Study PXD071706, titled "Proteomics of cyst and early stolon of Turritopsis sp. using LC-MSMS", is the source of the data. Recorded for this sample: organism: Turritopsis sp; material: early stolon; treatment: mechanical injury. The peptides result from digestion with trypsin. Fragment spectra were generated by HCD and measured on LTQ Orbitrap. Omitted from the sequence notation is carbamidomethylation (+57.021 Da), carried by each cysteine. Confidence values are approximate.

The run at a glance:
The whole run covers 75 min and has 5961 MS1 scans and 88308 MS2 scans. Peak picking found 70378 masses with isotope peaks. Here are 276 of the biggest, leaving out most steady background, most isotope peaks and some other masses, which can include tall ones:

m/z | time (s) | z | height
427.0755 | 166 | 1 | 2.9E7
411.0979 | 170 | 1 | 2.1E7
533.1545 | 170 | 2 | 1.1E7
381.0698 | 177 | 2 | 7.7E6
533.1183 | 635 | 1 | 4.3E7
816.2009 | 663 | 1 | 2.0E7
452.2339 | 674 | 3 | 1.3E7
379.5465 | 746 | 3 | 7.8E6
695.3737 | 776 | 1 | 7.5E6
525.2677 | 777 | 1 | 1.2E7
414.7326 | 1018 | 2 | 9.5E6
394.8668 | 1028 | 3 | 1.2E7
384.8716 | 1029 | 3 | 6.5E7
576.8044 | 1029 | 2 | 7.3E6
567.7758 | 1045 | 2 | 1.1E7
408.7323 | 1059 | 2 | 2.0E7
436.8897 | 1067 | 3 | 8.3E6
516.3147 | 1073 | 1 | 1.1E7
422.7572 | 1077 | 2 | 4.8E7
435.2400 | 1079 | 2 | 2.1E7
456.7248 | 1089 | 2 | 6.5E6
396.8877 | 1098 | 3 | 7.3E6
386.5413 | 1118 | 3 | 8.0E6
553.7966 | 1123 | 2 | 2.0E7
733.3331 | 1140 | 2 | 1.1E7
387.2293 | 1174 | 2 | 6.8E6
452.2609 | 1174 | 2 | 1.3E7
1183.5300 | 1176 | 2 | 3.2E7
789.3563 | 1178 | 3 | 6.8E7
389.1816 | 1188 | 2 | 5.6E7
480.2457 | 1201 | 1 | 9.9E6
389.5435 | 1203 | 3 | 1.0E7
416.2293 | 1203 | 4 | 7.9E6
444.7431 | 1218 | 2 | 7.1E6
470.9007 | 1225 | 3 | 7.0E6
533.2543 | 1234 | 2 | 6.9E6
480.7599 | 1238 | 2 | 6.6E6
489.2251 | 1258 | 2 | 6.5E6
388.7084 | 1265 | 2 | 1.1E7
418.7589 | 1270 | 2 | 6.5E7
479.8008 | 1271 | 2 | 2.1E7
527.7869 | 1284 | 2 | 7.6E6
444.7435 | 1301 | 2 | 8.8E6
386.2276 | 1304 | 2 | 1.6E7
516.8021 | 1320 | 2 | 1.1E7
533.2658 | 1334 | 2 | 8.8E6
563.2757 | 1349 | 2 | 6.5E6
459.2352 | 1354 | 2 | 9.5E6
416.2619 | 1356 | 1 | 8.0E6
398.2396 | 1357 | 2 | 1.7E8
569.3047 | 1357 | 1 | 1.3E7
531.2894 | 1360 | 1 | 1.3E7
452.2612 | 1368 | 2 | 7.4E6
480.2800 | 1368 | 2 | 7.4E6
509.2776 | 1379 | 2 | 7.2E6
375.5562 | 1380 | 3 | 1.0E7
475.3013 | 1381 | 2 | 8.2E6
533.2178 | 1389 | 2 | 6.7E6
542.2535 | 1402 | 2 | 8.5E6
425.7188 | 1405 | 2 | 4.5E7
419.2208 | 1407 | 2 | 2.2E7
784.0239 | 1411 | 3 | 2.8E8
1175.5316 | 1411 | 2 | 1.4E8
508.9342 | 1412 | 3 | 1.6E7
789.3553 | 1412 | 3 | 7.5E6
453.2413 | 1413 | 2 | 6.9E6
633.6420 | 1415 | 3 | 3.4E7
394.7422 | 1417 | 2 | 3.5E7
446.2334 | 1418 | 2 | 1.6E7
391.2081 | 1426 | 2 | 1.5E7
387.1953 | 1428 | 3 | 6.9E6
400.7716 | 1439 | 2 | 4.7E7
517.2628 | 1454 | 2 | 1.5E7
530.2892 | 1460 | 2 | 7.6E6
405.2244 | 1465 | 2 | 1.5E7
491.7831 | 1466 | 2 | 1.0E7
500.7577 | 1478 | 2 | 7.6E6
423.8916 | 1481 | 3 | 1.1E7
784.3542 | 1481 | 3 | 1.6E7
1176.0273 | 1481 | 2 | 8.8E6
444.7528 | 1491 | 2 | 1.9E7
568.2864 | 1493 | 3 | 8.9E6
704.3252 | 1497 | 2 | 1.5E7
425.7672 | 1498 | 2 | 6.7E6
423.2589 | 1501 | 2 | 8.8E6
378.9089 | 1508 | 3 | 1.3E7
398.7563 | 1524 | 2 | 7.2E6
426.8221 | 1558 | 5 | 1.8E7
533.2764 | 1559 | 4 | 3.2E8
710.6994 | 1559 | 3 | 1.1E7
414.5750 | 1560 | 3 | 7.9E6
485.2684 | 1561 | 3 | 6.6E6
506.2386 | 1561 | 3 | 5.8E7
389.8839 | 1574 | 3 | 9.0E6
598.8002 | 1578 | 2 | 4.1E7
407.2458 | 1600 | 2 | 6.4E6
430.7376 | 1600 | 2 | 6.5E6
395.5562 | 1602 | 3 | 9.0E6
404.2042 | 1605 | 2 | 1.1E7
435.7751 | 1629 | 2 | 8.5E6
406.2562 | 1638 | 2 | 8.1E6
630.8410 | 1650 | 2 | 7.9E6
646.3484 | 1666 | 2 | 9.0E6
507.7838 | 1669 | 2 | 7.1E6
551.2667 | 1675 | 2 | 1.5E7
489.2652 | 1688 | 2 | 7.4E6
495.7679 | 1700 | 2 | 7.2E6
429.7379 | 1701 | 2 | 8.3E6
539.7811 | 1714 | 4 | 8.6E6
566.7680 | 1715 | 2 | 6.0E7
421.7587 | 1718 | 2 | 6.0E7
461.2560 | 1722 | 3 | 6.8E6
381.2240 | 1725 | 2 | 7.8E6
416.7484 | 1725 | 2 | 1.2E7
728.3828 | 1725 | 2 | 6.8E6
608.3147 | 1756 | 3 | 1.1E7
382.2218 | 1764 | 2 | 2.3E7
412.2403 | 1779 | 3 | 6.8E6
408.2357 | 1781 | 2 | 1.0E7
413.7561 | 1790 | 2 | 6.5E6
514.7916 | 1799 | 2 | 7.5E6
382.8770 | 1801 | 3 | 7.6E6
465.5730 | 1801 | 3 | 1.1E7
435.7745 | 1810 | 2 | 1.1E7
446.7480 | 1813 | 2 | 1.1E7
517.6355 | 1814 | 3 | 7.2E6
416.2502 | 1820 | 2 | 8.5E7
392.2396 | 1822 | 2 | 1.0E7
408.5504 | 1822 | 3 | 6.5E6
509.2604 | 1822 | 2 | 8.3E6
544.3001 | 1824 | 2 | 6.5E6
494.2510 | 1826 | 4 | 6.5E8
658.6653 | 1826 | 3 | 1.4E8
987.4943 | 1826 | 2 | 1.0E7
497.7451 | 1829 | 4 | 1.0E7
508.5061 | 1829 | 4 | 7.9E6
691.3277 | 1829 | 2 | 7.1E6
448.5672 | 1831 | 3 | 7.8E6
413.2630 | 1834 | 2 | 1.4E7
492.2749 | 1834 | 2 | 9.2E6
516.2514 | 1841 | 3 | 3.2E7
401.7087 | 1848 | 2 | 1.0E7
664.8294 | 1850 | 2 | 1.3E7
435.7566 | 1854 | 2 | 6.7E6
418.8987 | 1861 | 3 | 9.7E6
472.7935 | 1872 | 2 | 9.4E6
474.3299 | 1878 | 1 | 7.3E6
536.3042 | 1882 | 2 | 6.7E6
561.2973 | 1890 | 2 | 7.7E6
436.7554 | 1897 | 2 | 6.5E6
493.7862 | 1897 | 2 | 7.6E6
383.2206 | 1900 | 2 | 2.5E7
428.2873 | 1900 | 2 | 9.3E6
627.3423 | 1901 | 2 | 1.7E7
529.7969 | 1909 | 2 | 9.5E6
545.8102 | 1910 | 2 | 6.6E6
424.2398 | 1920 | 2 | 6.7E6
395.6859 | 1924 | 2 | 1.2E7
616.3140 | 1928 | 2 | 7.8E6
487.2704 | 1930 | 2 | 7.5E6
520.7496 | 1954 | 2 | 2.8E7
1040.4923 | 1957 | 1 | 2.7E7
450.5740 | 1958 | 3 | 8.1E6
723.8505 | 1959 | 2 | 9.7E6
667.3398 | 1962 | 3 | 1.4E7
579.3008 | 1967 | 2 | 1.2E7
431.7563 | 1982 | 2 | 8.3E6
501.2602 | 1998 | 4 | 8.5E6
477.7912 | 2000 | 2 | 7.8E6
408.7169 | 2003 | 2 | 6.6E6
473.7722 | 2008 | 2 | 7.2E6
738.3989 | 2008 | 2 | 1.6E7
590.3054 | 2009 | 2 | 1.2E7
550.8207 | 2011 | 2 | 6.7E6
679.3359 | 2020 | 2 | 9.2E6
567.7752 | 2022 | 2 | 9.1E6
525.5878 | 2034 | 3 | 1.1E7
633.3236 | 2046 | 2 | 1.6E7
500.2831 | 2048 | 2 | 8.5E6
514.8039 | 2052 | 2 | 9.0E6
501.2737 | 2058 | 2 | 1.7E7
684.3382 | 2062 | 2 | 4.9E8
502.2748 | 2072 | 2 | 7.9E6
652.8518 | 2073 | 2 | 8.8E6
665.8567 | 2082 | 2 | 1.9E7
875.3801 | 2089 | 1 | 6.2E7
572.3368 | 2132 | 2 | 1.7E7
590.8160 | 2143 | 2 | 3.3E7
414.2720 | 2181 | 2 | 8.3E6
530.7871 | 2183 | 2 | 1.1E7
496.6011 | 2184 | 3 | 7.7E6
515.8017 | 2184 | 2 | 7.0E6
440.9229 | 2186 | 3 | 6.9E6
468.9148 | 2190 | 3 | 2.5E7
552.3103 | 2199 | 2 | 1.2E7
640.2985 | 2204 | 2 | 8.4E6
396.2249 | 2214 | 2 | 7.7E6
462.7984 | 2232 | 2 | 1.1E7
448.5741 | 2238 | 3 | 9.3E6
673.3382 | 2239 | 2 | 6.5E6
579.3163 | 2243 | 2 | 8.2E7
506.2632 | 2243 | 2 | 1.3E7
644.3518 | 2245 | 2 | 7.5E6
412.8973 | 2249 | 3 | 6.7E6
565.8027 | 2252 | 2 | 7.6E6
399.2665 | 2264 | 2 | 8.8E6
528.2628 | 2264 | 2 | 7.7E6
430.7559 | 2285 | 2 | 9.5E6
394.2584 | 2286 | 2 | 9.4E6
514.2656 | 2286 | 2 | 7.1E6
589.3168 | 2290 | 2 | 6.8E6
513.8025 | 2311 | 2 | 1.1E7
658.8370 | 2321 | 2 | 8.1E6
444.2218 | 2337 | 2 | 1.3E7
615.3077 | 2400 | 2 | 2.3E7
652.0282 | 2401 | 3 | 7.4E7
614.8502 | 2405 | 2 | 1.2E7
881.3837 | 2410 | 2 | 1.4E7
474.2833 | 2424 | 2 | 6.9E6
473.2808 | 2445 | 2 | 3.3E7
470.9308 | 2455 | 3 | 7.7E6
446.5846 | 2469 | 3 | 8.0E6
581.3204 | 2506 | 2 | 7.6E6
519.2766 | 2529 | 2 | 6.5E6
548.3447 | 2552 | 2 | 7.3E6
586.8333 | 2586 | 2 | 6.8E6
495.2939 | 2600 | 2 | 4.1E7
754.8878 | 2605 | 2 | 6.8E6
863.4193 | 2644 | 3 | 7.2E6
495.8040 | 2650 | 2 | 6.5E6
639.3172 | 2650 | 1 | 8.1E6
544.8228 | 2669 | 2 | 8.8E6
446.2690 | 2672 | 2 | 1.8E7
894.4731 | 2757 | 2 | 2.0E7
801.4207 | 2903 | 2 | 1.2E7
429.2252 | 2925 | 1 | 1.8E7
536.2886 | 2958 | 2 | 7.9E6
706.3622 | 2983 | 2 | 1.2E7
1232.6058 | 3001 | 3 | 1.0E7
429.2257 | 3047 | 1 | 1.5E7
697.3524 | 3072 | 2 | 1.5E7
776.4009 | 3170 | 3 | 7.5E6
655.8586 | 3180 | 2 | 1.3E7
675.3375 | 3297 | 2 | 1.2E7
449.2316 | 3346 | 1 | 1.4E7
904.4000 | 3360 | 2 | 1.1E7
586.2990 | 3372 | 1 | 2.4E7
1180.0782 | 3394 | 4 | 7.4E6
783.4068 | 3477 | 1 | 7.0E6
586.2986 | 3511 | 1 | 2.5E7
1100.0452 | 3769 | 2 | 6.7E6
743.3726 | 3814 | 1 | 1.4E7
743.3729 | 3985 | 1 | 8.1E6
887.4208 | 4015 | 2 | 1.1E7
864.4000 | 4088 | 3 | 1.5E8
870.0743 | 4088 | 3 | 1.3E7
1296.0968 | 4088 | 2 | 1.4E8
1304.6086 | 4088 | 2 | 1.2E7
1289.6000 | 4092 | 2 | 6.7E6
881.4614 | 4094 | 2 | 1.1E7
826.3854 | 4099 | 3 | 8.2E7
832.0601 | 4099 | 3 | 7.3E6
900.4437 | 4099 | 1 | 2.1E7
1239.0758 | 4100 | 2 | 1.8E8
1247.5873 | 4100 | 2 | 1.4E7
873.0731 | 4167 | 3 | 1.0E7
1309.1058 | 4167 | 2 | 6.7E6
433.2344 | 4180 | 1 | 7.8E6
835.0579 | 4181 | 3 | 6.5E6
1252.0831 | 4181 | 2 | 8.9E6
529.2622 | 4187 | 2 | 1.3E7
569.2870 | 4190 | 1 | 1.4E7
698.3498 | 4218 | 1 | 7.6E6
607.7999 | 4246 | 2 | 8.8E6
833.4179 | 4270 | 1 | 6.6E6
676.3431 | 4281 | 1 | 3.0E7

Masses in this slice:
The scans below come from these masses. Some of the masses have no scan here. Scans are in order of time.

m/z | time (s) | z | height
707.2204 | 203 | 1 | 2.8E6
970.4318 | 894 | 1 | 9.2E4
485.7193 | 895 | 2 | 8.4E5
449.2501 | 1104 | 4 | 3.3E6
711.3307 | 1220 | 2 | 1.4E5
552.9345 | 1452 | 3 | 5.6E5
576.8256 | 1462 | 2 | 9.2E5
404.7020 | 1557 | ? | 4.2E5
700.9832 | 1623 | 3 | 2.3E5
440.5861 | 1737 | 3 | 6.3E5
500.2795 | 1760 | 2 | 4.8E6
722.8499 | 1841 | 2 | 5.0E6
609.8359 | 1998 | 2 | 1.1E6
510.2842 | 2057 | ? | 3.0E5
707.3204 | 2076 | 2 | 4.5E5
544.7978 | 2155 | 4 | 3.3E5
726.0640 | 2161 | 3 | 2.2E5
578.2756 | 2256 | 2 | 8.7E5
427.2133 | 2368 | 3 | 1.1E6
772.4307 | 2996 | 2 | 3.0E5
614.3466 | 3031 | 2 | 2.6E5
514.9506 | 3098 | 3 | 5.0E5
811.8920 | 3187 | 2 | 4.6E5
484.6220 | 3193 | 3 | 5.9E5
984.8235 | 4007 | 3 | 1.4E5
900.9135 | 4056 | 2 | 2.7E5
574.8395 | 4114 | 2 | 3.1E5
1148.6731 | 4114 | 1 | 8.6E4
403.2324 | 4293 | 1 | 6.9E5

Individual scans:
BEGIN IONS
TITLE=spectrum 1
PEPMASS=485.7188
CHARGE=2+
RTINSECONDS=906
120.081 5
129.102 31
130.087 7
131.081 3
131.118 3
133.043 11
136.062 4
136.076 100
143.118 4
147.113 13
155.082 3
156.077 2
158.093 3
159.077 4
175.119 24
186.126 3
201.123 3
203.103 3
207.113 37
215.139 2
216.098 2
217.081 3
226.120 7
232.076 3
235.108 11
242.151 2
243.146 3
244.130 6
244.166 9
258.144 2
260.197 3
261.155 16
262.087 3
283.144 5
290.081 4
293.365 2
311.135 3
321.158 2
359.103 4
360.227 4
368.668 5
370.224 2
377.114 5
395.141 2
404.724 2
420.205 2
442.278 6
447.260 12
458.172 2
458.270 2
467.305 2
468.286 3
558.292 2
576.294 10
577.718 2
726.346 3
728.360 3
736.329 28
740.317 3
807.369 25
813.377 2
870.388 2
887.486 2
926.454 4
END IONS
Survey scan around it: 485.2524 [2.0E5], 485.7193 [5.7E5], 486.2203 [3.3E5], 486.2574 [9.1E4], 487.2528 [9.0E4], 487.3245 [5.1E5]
Top hit: YACESVNK
Confidence: 99%
Marked peaks:
  147.11 y1
  261.16 y2
  360.23 y3
  447.26 y4
  576.29 y5
  736.33 y6
  368.67 y6++
  807.37 y7
  235.11 b2
  395.14 b3
  129.10 y1-H2O
  130.09 y1-NH3
  243.15 y2-H2O
  244.13 y2-NH3
  558.29 y5-H2O
  207.11 a2
  217.08 internal ES
  232.08 internal AC
  262.09 internal CE-CO
  290.08 internal CE
  359.10 internal CES-H2O
  377.11 internal CES
  133.04 immonium C(cam)
  136.08 immonium Y

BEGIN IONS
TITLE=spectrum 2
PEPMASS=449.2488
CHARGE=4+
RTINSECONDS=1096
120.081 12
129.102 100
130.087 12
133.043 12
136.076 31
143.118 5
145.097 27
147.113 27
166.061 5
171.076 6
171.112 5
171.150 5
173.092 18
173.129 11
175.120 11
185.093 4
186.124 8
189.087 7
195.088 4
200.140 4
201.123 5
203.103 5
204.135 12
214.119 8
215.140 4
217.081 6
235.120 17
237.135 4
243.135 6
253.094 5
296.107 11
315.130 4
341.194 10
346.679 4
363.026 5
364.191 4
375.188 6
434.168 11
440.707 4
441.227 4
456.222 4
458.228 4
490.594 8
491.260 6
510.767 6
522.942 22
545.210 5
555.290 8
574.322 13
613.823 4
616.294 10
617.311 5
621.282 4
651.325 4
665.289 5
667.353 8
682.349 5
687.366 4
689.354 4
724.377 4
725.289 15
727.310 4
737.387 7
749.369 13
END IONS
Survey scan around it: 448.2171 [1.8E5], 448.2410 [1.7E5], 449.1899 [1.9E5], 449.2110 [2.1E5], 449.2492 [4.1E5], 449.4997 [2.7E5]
Top hit: VKPHVNVGTIGHVDHGK
Confidence: 99%
Marked peaks:
  147.11 y1
  204.14 y2
  341.19 y3
  456.22 y4
  555.29 y5
  346.68 y6++
  749.37 y7
  375.19 y7++
  510.77 y10++
  490.59 y14+++
  522.94 y15+++
  129.10 y1-H2O
  130.09 y1-NH3
  186.12 y2-H2O

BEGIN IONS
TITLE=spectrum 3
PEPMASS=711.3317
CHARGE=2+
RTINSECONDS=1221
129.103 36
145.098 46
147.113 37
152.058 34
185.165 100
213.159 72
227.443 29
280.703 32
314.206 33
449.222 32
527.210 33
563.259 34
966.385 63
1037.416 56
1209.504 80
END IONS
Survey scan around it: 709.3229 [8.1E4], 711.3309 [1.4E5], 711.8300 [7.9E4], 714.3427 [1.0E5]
Top hit: LVTAADCQNACAK
Confidence: 99%
Marked peaks:
  147.11 y1
  449.22 y4
  563.26 y5
  966.39 y8
  1037.42 y9
  1209.50 y11
  213.16 b2
  314.21 b3
  129.10 y1-H2O
  185.17 a2

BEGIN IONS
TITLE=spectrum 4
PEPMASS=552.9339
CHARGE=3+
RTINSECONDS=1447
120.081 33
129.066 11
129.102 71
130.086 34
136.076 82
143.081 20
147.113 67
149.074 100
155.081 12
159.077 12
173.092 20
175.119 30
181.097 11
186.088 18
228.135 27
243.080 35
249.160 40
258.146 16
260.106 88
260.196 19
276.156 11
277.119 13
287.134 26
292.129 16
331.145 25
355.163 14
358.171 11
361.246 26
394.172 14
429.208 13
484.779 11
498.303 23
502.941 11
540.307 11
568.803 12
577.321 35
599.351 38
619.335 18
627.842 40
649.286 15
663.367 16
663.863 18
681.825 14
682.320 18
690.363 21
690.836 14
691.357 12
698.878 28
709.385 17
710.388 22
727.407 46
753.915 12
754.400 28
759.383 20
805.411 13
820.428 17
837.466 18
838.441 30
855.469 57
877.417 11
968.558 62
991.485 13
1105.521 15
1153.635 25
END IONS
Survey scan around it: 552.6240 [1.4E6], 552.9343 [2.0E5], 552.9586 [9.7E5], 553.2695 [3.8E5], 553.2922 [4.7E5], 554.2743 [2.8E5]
Top hit: IYQFNGETANKDEK
Confidence: 90%
Marked peaks:
  147.11 y1
  276.16 y2
  805.41 y7
  991.49 y9
  1105.52 y10
  690.84 y12++
  129.10 y1-H2O
  130.09 y1-NH3
  258.15 y2-H2O
  681.83 y12-H2O++
  649.29 b5-NH3
  682.32 b12-H2O++
  249.16 a2
  120.08 immonium F
  136.08 immonium Y

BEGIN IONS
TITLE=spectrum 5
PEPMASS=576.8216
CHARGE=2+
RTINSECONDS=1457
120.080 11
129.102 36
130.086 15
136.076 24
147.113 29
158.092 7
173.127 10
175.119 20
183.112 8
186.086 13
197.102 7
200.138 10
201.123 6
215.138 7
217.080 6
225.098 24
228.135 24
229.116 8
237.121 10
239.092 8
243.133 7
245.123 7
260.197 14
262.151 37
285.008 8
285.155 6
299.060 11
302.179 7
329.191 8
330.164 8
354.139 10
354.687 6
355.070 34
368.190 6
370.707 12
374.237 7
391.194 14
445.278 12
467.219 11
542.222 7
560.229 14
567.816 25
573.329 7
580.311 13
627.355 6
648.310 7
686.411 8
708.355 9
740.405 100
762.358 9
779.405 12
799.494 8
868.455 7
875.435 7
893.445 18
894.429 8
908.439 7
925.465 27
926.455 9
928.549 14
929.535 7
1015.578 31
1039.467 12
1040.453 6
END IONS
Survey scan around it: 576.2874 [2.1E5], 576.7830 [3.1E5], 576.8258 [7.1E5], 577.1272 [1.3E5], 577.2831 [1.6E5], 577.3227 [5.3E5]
Top hit: none found

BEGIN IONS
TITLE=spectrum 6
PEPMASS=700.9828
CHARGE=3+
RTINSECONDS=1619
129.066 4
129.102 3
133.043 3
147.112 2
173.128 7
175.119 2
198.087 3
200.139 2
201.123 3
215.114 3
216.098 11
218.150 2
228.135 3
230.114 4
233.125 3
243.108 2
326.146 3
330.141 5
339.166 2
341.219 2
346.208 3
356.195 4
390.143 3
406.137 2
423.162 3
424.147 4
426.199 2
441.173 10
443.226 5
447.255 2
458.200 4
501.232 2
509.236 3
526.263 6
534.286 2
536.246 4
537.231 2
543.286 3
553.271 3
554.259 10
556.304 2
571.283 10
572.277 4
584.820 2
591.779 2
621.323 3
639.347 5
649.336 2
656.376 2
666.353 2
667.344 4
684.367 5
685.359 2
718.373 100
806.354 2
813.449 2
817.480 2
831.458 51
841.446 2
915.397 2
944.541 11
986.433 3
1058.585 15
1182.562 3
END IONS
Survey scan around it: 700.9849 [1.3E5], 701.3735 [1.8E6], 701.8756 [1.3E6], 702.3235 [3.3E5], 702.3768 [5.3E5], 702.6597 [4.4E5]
Top hit: TVTGMGEENPVADNSTHEGR
Confidence: 80%
Lower-ranked matches: other (confidence 20%)
Marked peaks:
  175.12 y1
  915.40 y8
  458.20 y8++
  986.43 y9
  1182.56 y11
  591.78 y11++
  806.35 y15++
  201.12 b2
  215.11 y2-NH3
  173.13 a2

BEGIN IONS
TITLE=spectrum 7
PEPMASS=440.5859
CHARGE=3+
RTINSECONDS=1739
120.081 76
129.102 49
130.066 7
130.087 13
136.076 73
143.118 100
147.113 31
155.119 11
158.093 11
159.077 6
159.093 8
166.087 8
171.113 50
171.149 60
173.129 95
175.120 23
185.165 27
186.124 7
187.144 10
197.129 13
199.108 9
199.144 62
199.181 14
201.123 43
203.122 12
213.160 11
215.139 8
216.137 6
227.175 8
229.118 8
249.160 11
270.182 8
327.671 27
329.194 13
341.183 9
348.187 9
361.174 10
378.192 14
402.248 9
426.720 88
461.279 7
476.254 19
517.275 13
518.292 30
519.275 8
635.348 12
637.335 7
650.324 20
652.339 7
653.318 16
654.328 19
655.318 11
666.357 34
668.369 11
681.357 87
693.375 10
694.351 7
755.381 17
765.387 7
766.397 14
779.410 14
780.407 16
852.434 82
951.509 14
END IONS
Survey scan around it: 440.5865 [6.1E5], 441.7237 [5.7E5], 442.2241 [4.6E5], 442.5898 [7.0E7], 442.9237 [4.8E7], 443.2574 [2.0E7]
Top hit: AVVVVPTHDNLR
Confidence: 99%
Marked peaks:
  175.12 y1
  402.25 y3
  517.28 y4
  654.33 y5
  327.67 y5++
  755.38 y6
  378.19 y6++
  852.43 y7
  426.72 y7++
  951.51 y8
  476.25 y8++
  171.11 b2
  270.18 b3
  158.09 y1-NH3
  143.12 a2

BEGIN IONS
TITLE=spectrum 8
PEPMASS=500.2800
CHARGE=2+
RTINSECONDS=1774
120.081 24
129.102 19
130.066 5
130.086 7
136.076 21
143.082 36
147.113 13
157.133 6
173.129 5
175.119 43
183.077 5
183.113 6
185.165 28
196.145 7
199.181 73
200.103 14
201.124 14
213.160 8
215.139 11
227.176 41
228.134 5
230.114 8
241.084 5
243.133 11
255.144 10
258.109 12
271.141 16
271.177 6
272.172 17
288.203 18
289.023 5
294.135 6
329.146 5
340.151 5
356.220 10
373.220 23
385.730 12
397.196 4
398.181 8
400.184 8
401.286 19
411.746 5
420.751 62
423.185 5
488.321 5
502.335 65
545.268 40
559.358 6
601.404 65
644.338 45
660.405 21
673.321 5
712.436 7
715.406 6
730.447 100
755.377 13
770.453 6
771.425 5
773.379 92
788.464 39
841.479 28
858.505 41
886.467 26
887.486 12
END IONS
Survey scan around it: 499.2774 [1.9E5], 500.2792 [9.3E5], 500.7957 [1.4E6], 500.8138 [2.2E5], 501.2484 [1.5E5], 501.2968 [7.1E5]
Top hit: ILEVGDTPR
Confidence: 99%
Marked peaks:
  175.12 y1
  272.17 y2
  373.22 y3
  545.27 y5
  644.34 y6
  773.38 y7
  886.47 y8
  227.18 b2
  356.22 b3
  255.14 y2-NH3
  199.18 a2

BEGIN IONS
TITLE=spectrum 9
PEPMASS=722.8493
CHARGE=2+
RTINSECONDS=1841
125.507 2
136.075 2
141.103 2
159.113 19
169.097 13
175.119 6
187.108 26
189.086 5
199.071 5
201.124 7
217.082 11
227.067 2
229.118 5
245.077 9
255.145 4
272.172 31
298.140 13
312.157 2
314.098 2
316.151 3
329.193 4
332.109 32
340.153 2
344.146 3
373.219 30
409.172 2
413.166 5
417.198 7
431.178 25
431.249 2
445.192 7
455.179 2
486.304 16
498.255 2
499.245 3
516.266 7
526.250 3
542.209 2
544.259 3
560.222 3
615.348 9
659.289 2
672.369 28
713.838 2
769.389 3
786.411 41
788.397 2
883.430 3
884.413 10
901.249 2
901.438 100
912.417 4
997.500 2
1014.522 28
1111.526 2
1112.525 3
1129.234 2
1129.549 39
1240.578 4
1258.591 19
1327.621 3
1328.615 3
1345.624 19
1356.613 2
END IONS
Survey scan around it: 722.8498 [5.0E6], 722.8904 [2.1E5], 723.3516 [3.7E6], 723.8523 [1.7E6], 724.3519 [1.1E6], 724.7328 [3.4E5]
Top hit: DTVDIVMHMLDR
Confidence: 65%
Lower-ranked matches: other (confidence 35%)
Marked peaks:
  175.12 y1
  901.44 y7
  1014.52 y8
  1129.55 y9
  217.08 b2
  316.15 b3
  431.18 b4
  544.26 b5
  883.43 y7-H2O
  884.41 y7-NH3
  997.50 y8-NH3
  1112.53 y9-NH3
  199.07 b2-H2O
  298.14 b3-H2O
  413.17 b4-H2O
  526.25 b5-H2O
  189.09 a2
  516.27 a5
  713.84 precursor-H2O++
  201.12 internal TV
  229.12 internal DI

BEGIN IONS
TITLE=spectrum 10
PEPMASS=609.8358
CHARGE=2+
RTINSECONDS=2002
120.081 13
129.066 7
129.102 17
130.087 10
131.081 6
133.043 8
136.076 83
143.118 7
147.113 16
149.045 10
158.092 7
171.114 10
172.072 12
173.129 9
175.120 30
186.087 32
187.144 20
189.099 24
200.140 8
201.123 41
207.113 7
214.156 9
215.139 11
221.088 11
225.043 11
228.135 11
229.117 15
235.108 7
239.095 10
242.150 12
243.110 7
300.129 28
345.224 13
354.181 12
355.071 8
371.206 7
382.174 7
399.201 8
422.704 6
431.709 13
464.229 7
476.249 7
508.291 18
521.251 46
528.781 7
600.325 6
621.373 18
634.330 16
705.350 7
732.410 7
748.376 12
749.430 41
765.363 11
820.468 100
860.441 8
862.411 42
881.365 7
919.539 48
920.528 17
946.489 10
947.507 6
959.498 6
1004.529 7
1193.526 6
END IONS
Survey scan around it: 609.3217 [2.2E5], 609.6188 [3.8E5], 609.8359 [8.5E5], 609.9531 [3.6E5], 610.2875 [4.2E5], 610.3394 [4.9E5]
Top hit: GGGQVAQLYAVR
Confidence: 99%
Marked peaks:
  175.12 y1
  345.22 y3
  508.29 y4
  621.37 y5
  749.43 y6
  820.47 y7
  919.54 y8
  172.07 b3
  300.13 b4
  399.20 b5
  158.09 y1-NH3
  732.41 y6-NH3
  382.17 b5-NH3
  371.21 a5
  243.11 internal GGQ
  476.25 internal AQLY
  136.08 immonium Y

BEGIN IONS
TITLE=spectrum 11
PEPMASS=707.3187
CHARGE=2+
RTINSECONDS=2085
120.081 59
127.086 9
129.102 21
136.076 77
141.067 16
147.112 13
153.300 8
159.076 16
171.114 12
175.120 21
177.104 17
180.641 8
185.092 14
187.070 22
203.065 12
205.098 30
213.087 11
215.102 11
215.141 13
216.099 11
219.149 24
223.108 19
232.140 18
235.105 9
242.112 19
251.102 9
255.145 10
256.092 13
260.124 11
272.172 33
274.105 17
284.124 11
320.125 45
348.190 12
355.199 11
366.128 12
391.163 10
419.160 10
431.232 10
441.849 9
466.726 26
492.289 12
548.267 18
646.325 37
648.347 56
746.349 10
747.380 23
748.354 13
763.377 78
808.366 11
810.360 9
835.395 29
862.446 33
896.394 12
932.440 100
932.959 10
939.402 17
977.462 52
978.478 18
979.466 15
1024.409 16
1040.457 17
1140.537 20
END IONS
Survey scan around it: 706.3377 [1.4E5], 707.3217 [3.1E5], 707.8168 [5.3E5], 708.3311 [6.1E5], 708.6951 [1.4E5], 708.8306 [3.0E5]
Top hit: ADSYDVDGGYVPR
Confidence: 99%
Marked peaks:
  175.12 y1
  272.17 y2
  648.35 y6
  763.38 y7
  862.45 y8
  977.46 y9
  1140.54 y10
  187.07 b2
  274.11 b3
  255.15 y2-NH3
  746.35 y7-NH3
  256.09 b3-H2O
  419.16 b4-H2O
  159.08 a2
  366.13 internal DSY
  136.08 immonium Y

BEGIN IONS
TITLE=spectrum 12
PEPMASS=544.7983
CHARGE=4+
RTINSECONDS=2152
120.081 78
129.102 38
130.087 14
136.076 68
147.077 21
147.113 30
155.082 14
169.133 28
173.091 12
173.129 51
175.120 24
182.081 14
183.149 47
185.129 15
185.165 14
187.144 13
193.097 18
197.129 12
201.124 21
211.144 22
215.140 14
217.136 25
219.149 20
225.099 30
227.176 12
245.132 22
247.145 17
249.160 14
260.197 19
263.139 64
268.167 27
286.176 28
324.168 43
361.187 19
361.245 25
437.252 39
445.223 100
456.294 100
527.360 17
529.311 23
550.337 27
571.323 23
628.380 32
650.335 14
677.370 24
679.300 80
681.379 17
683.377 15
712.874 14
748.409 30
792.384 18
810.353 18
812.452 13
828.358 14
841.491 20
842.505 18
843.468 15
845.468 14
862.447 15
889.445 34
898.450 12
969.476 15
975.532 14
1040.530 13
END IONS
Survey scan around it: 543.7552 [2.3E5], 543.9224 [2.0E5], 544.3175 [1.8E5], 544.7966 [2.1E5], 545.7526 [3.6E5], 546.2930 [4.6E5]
Top hit: SHVIIMAATNRPNSIDPALR
Confidence: 99%
Marked peaks:
  175.12 y1
  456.29 y4
  571.32 y5
  677.37 y12++
  748.41 y14++
  225.10 b2
  324.17 b3
  437.25 b4
  550.34 b5
  681.38 b6

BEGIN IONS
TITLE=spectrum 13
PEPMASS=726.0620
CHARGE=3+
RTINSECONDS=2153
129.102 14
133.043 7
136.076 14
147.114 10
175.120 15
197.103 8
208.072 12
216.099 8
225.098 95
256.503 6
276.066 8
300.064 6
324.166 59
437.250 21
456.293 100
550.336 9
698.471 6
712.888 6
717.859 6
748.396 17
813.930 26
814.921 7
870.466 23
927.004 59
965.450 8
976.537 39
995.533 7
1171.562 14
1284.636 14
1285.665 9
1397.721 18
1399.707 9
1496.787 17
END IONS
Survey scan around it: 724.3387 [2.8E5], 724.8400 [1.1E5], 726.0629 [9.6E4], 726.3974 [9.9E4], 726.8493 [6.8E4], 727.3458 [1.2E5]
The same neutral mass as scan 12, in a different charge state and at about the same time. Recurring here: scan 12's b2, b3, b4, b5, y1, y4 and y14++.
Top hit: SHVIIMAATNRPNSIDPALR
Confidence: 90%
Marked peaks:
  175.12 y1
  456.29 y4
  712.89 y13++
  748.40 y14++
  813.93 y15++
  870.47 y16++
  927.00 y17++
  976.54 y18++
  225.10 b2
  324.17 b3
  437.25 b4
  550.34 b5
  197.10 a2
  216.10 internal TN

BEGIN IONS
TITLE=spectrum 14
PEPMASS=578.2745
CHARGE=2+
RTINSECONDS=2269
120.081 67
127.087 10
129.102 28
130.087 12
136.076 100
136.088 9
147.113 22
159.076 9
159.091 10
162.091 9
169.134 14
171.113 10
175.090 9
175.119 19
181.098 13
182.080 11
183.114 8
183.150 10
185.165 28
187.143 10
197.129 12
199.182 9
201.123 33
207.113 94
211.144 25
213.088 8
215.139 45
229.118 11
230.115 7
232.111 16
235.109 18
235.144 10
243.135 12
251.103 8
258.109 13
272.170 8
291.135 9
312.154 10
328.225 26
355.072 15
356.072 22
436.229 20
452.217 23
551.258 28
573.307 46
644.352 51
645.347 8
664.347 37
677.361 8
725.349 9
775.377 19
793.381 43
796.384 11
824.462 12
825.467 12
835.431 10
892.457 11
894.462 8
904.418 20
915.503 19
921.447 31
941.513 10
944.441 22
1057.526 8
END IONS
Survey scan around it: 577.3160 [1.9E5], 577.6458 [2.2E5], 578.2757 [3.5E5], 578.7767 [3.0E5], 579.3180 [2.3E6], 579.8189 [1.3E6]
Top hit: SFQEIDNFR
Confidence: 99%
Marked peaks:
  175.12 y1
  436.23 y3
  551.26 y4
  664.35 y5
  793.38 y6
  921.45 y7
  235.11 b2
  775.38 y6-H2O
  904.42 y7-NH3
  452.22 y7-H2O++
  207.11 a2
  120.08 immonium F

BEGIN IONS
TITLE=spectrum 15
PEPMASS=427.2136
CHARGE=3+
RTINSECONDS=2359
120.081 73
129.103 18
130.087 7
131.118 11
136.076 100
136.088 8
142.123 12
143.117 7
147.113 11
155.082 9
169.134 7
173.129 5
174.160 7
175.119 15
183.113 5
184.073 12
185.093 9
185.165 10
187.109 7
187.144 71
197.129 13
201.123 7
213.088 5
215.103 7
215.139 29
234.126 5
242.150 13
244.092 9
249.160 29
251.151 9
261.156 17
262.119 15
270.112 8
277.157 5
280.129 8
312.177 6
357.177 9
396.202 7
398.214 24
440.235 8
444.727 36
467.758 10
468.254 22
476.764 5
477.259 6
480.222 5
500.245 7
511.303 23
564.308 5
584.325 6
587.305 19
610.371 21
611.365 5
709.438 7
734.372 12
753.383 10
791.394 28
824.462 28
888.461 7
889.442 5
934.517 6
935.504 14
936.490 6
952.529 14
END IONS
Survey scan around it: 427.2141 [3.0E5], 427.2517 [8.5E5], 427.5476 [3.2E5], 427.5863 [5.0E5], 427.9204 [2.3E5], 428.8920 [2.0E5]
Top hit: YLDPGFFQHR
Confidence: 99%
Marked peaks:
  175.12 y1
  312.18 y2
  440.24 y3
  587.31 y4
  734.37 y5
  791.39 y6
  396.20 y6++
  444.73 y7++
  277.16 b2
  249.16 a2
  480.22 internal GFFQ
  120.08 immonium F
  136.08 immonium Y

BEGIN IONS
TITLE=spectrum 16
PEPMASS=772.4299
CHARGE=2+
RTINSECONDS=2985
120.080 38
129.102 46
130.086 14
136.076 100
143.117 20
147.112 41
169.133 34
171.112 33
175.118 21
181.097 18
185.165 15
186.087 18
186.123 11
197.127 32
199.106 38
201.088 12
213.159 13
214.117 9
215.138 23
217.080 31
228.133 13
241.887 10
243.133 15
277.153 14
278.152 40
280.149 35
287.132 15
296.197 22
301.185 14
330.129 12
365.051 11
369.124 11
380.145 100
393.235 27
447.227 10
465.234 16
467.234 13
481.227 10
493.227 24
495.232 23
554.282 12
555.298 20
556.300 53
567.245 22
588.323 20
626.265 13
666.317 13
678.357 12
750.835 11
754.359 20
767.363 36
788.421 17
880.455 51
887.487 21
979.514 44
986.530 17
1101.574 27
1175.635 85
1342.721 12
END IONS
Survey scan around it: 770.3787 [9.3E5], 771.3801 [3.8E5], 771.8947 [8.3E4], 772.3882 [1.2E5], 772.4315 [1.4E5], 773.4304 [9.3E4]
Top hit: GLPTPVVITVYNDR
Confidence: 99%
Marked peaks:
  175.12 y1
  567.25 y4
  666.32 y5
  767.36 y6
  880.46 y7
  979.51 y8
  1175.64 y10
  588.32 y10++
  171.11 b2
  678.36 y12-H2O++
  143.12 a2
  296.20 internal PVV
  136.08 immonium Y

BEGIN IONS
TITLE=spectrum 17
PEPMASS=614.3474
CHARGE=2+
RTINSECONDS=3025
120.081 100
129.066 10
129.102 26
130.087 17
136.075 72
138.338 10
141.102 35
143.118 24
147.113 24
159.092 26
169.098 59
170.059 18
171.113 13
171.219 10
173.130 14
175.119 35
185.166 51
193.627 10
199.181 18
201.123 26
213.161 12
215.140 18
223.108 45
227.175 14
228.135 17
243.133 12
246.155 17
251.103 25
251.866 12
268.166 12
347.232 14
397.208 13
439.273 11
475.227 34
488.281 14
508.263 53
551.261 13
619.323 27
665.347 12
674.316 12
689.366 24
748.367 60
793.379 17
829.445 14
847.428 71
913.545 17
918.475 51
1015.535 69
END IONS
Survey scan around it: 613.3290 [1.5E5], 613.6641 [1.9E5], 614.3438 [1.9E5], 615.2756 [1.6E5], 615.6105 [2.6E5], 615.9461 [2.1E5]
Top hit: VLPAVEMLEAR
Confidence: 99%
Marked peaks:
  175.12 y1
  246.16 y2
  488.28 y4
  619.32 y5
  748.37 y6
  847.43 y7
  918.48 y8
  1015.54 y9
  508.26 y9++
  213.16 b2
  185.17 a2
  268.17 internal PAV
  397.21 internal PAVE

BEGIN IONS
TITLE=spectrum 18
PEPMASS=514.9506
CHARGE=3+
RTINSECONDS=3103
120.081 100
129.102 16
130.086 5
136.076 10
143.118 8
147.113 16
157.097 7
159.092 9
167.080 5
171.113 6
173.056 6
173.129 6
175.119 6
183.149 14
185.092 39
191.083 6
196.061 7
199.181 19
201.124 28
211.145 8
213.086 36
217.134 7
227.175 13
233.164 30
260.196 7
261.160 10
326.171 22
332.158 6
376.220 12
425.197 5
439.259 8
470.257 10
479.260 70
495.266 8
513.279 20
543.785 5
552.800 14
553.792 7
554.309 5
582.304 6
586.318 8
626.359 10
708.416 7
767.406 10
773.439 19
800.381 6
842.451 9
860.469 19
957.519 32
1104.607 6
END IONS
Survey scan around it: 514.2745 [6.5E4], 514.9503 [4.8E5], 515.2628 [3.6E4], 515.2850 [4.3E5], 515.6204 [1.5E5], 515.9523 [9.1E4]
Top hit: DPILFPSFIHTQK
Confidence: 99%
Marked peaks:
  147.11 y1
  376.22 y3
  513.28 y4
  626.36 y5
  773.44 y6
  860.47 y7
  957.52 y8
  479.26 y8++
  552.80 y9++
  213.09 b2
  326.17 b3
  439.26 b4
  586.32 b5
  129.10 y1-H2O
  130.09 y1-NH3
  495.27 y4-H2O
  842.45 y7-H2O
  470.26 y8-H2O++
  543.79 y9-H2O++
  185.09 a2
  183.15 internal PI-CO
  199.18 internal IL-CO
  211.15 internal PI
  227.18 internal IL
  233.16 internal LF-CO
  261.16 internal LF
  582.30 internal PSFIH
  120.08 immonium F

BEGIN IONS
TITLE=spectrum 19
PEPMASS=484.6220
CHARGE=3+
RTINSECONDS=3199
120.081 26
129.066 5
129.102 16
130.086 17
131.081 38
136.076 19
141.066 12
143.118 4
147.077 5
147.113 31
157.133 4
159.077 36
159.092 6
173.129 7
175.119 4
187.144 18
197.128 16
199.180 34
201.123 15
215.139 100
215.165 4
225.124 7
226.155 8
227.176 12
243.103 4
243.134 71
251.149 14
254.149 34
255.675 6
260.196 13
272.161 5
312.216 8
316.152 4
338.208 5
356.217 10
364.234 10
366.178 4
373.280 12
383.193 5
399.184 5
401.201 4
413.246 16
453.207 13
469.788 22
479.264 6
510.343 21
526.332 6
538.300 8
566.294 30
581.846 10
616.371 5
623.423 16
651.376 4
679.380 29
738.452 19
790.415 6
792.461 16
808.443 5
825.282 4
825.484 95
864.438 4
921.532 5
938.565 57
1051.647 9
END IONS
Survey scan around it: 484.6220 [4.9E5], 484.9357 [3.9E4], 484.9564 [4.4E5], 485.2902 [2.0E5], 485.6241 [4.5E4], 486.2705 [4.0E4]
Top hit: GTIEILSDIHLIK
Confidence: 99%
Marked peaks:
  147.11 y1
  260.20 y2
  373.28 y3
  187.14 y3++
  510.34 y4
  255.68 y4++
  623.42 y5
  312.22 y5++
  738.45 y6
  825.48 y7
  413.25 y7++
  938.57 y8
  469.79 y8++
  1051.65 y9
  526.33 y9++
  159.08 b2
  272.16 b3
  401.20 b4
  129.10 y1-H2O
  130.09 y1-NH3
  921.53 y8-NH3
  581.85 y10-H2O++
  141.07 b2-H2O
  254.15 b3-H2O
  383.19 b4-H2O
  131.08 a2
  173.13 internal LS-CO
  197.13 internal TI-H2O
  199.18 internal IL-CO
  201.12 internal LS
  215.14 internal TI
  225.12 internal IE-H2O
  227.18 internal IL
  243.13 internal IE
  251.15 internal IH
  316.15 internal LSD
  338.21 internal IEI-H2O
  356.22 internal IEI
  364.23 internal IHL
  366.18 internal DIH
  453.21 internal SDIH
  479.26 internal DIHL

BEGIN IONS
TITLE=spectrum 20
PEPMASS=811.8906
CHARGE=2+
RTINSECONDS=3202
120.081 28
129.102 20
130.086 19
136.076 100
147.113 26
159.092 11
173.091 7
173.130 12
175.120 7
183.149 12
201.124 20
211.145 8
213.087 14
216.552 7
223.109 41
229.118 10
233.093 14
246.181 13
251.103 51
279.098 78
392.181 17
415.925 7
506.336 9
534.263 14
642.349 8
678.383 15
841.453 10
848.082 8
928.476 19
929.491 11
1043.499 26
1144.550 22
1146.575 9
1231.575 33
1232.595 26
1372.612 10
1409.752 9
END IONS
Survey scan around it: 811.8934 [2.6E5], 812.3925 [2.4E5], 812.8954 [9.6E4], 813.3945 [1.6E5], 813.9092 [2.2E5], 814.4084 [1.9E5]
Top hit: YDLSTDSYGDFLVK
Confidence: 99%
Marked peaks:
  147.11 y1
  246.18 y2
  506.34 y4
  678.38 y6
  841.45 y7
  928.48 y8
  1043.50 y9
  1144.55 y10
  1231.58 y11
  279.10 b2
  392.18 b3
  129.10 y1-H2O
  130.09 y1-NH3
  251.10 a2
  173.13 internal LS-CO
  201.12 internal LS
  229.12 internal DL
  120.08 immonium F
  136.08 immonium Y

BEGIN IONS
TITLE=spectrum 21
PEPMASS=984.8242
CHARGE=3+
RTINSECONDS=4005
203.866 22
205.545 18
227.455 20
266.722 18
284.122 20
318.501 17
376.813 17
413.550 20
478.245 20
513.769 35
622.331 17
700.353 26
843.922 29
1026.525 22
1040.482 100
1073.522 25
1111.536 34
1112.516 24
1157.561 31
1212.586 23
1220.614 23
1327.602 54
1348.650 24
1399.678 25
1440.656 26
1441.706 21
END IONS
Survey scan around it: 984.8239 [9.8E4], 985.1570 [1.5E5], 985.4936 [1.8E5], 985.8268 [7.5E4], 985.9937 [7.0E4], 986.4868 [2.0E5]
Top hit: KQVEVDGAQAMLEILDTAGTEQFTAMR
Confidence: 90%
Marked peaks:
  478.25 y4
  1040.48 y9
  1111.54 y10
  1212.59 y11
  1327.60 y12
  1440.66 y13
  1348.65 y25++
  1026.53 b10
  513.77 b10++
  1157.56 b11
  1399.68 b13
  700.35 b13++

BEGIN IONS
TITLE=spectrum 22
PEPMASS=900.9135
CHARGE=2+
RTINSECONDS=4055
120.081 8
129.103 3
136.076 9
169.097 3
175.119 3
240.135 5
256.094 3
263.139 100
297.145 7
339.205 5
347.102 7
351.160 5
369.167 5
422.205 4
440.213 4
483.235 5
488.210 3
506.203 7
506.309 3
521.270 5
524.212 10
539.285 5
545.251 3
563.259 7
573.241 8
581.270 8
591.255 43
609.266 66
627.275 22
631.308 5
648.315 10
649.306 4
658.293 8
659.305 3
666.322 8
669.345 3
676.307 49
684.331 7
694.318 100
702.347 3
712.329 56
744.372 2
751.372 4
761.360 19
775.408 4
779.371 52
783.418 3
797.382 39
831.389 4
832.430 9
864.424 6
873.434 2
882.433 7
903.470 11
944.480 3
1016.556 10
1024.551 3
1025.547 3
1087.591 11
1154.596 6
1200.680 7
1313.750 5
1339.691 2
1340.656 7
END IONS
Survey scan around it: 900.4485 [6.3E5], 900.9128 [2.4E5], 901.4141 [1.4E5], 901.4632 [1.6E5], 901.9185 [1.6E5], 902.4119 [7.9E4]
Top hit: EAPAAVYELENYGMPF
Confidence: 85%
Lower-ranked matches: other (confidence 15%)
Marked peaks:
  263.14 y2
  440.21 b5
  539.29 b6
  702.35 b7
  831.39 b8
  944.48 b9
  422.21 b5-H2O
  521.27 b6-H2O
  684.33 b7-H2O
  120.08 immonium F
  136.08 immonium Y

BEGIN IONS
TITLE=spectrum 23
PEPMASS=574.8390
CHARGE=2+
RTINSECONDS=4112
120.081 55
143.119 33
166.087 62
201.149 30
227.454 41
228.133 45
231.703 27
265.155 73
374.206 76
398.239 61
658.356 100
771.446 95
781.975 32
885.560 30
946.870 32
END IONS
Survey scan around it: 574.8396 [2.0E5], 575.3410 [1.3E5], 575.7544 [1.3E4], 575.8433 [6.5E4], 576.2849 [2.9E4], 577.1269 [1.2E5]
Top hit: QVGIPYIIVF
Confidence: 99%
Marked peaks:
  166.09 y1
  265.16 y2
  228.13 b2
  398.24 b4
  658.36 b6
  771.45 b7
  374.21 internal IPY
  120.08 immonium F

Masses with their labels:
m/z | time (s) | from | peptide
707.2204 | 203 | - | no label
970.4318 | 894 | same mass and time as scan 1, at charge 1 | YACESVNK
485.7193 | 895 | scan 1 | YACESVNK
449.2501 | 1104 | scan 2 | VKPHVNVGTIGHVDHGK
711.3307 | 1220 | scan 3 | LVTAADCQNACAK
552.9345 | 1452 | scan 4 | IYQFNGETANKDEK
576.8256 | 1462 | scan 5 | no label
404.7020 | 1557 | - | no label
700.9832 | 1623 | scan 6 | TVTGMGEENPVADNSTHEGR (uncertain)
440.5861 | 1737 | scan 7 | AVVVVPTHDNLR
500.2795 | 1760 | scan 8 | ILEVGDTPR
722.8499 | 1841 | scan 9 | DTVDIVMHMLDR (uncertain)
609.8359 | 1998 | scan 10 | GGGQVAQLYAVR
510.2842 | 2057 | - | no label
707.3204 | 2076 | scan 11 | ADSYDVDGGYVPR
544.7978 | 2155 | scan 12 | SHVIIMAATNRPNSIDPALR
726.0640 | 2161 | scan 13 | SHVIIMAATNRPNSIDPALR
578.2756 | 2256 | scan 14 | SFQEIDNFR
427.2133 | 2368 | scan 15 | YLDPGFFQHR
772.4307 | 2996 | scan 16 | GLPTPVVITVYNDR
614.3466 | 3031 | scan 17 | VLPAVEMLEAR
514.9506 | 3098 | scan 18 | DPILFPSFIHTQK
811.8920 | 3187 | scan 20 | YDLSTDSYGDFLVK
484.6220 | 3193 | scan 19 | GTIEILSDIHLIK
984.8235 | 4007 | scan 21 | KQVEVDGAQAMLEILDTAGTEQFTAMR
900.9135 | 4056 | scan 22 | EAPAAVYELENYGMPF
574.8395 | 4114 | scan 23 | QVGIPYIIVF
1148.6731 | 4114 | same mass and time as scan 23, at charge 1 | QVGIPYIIVF
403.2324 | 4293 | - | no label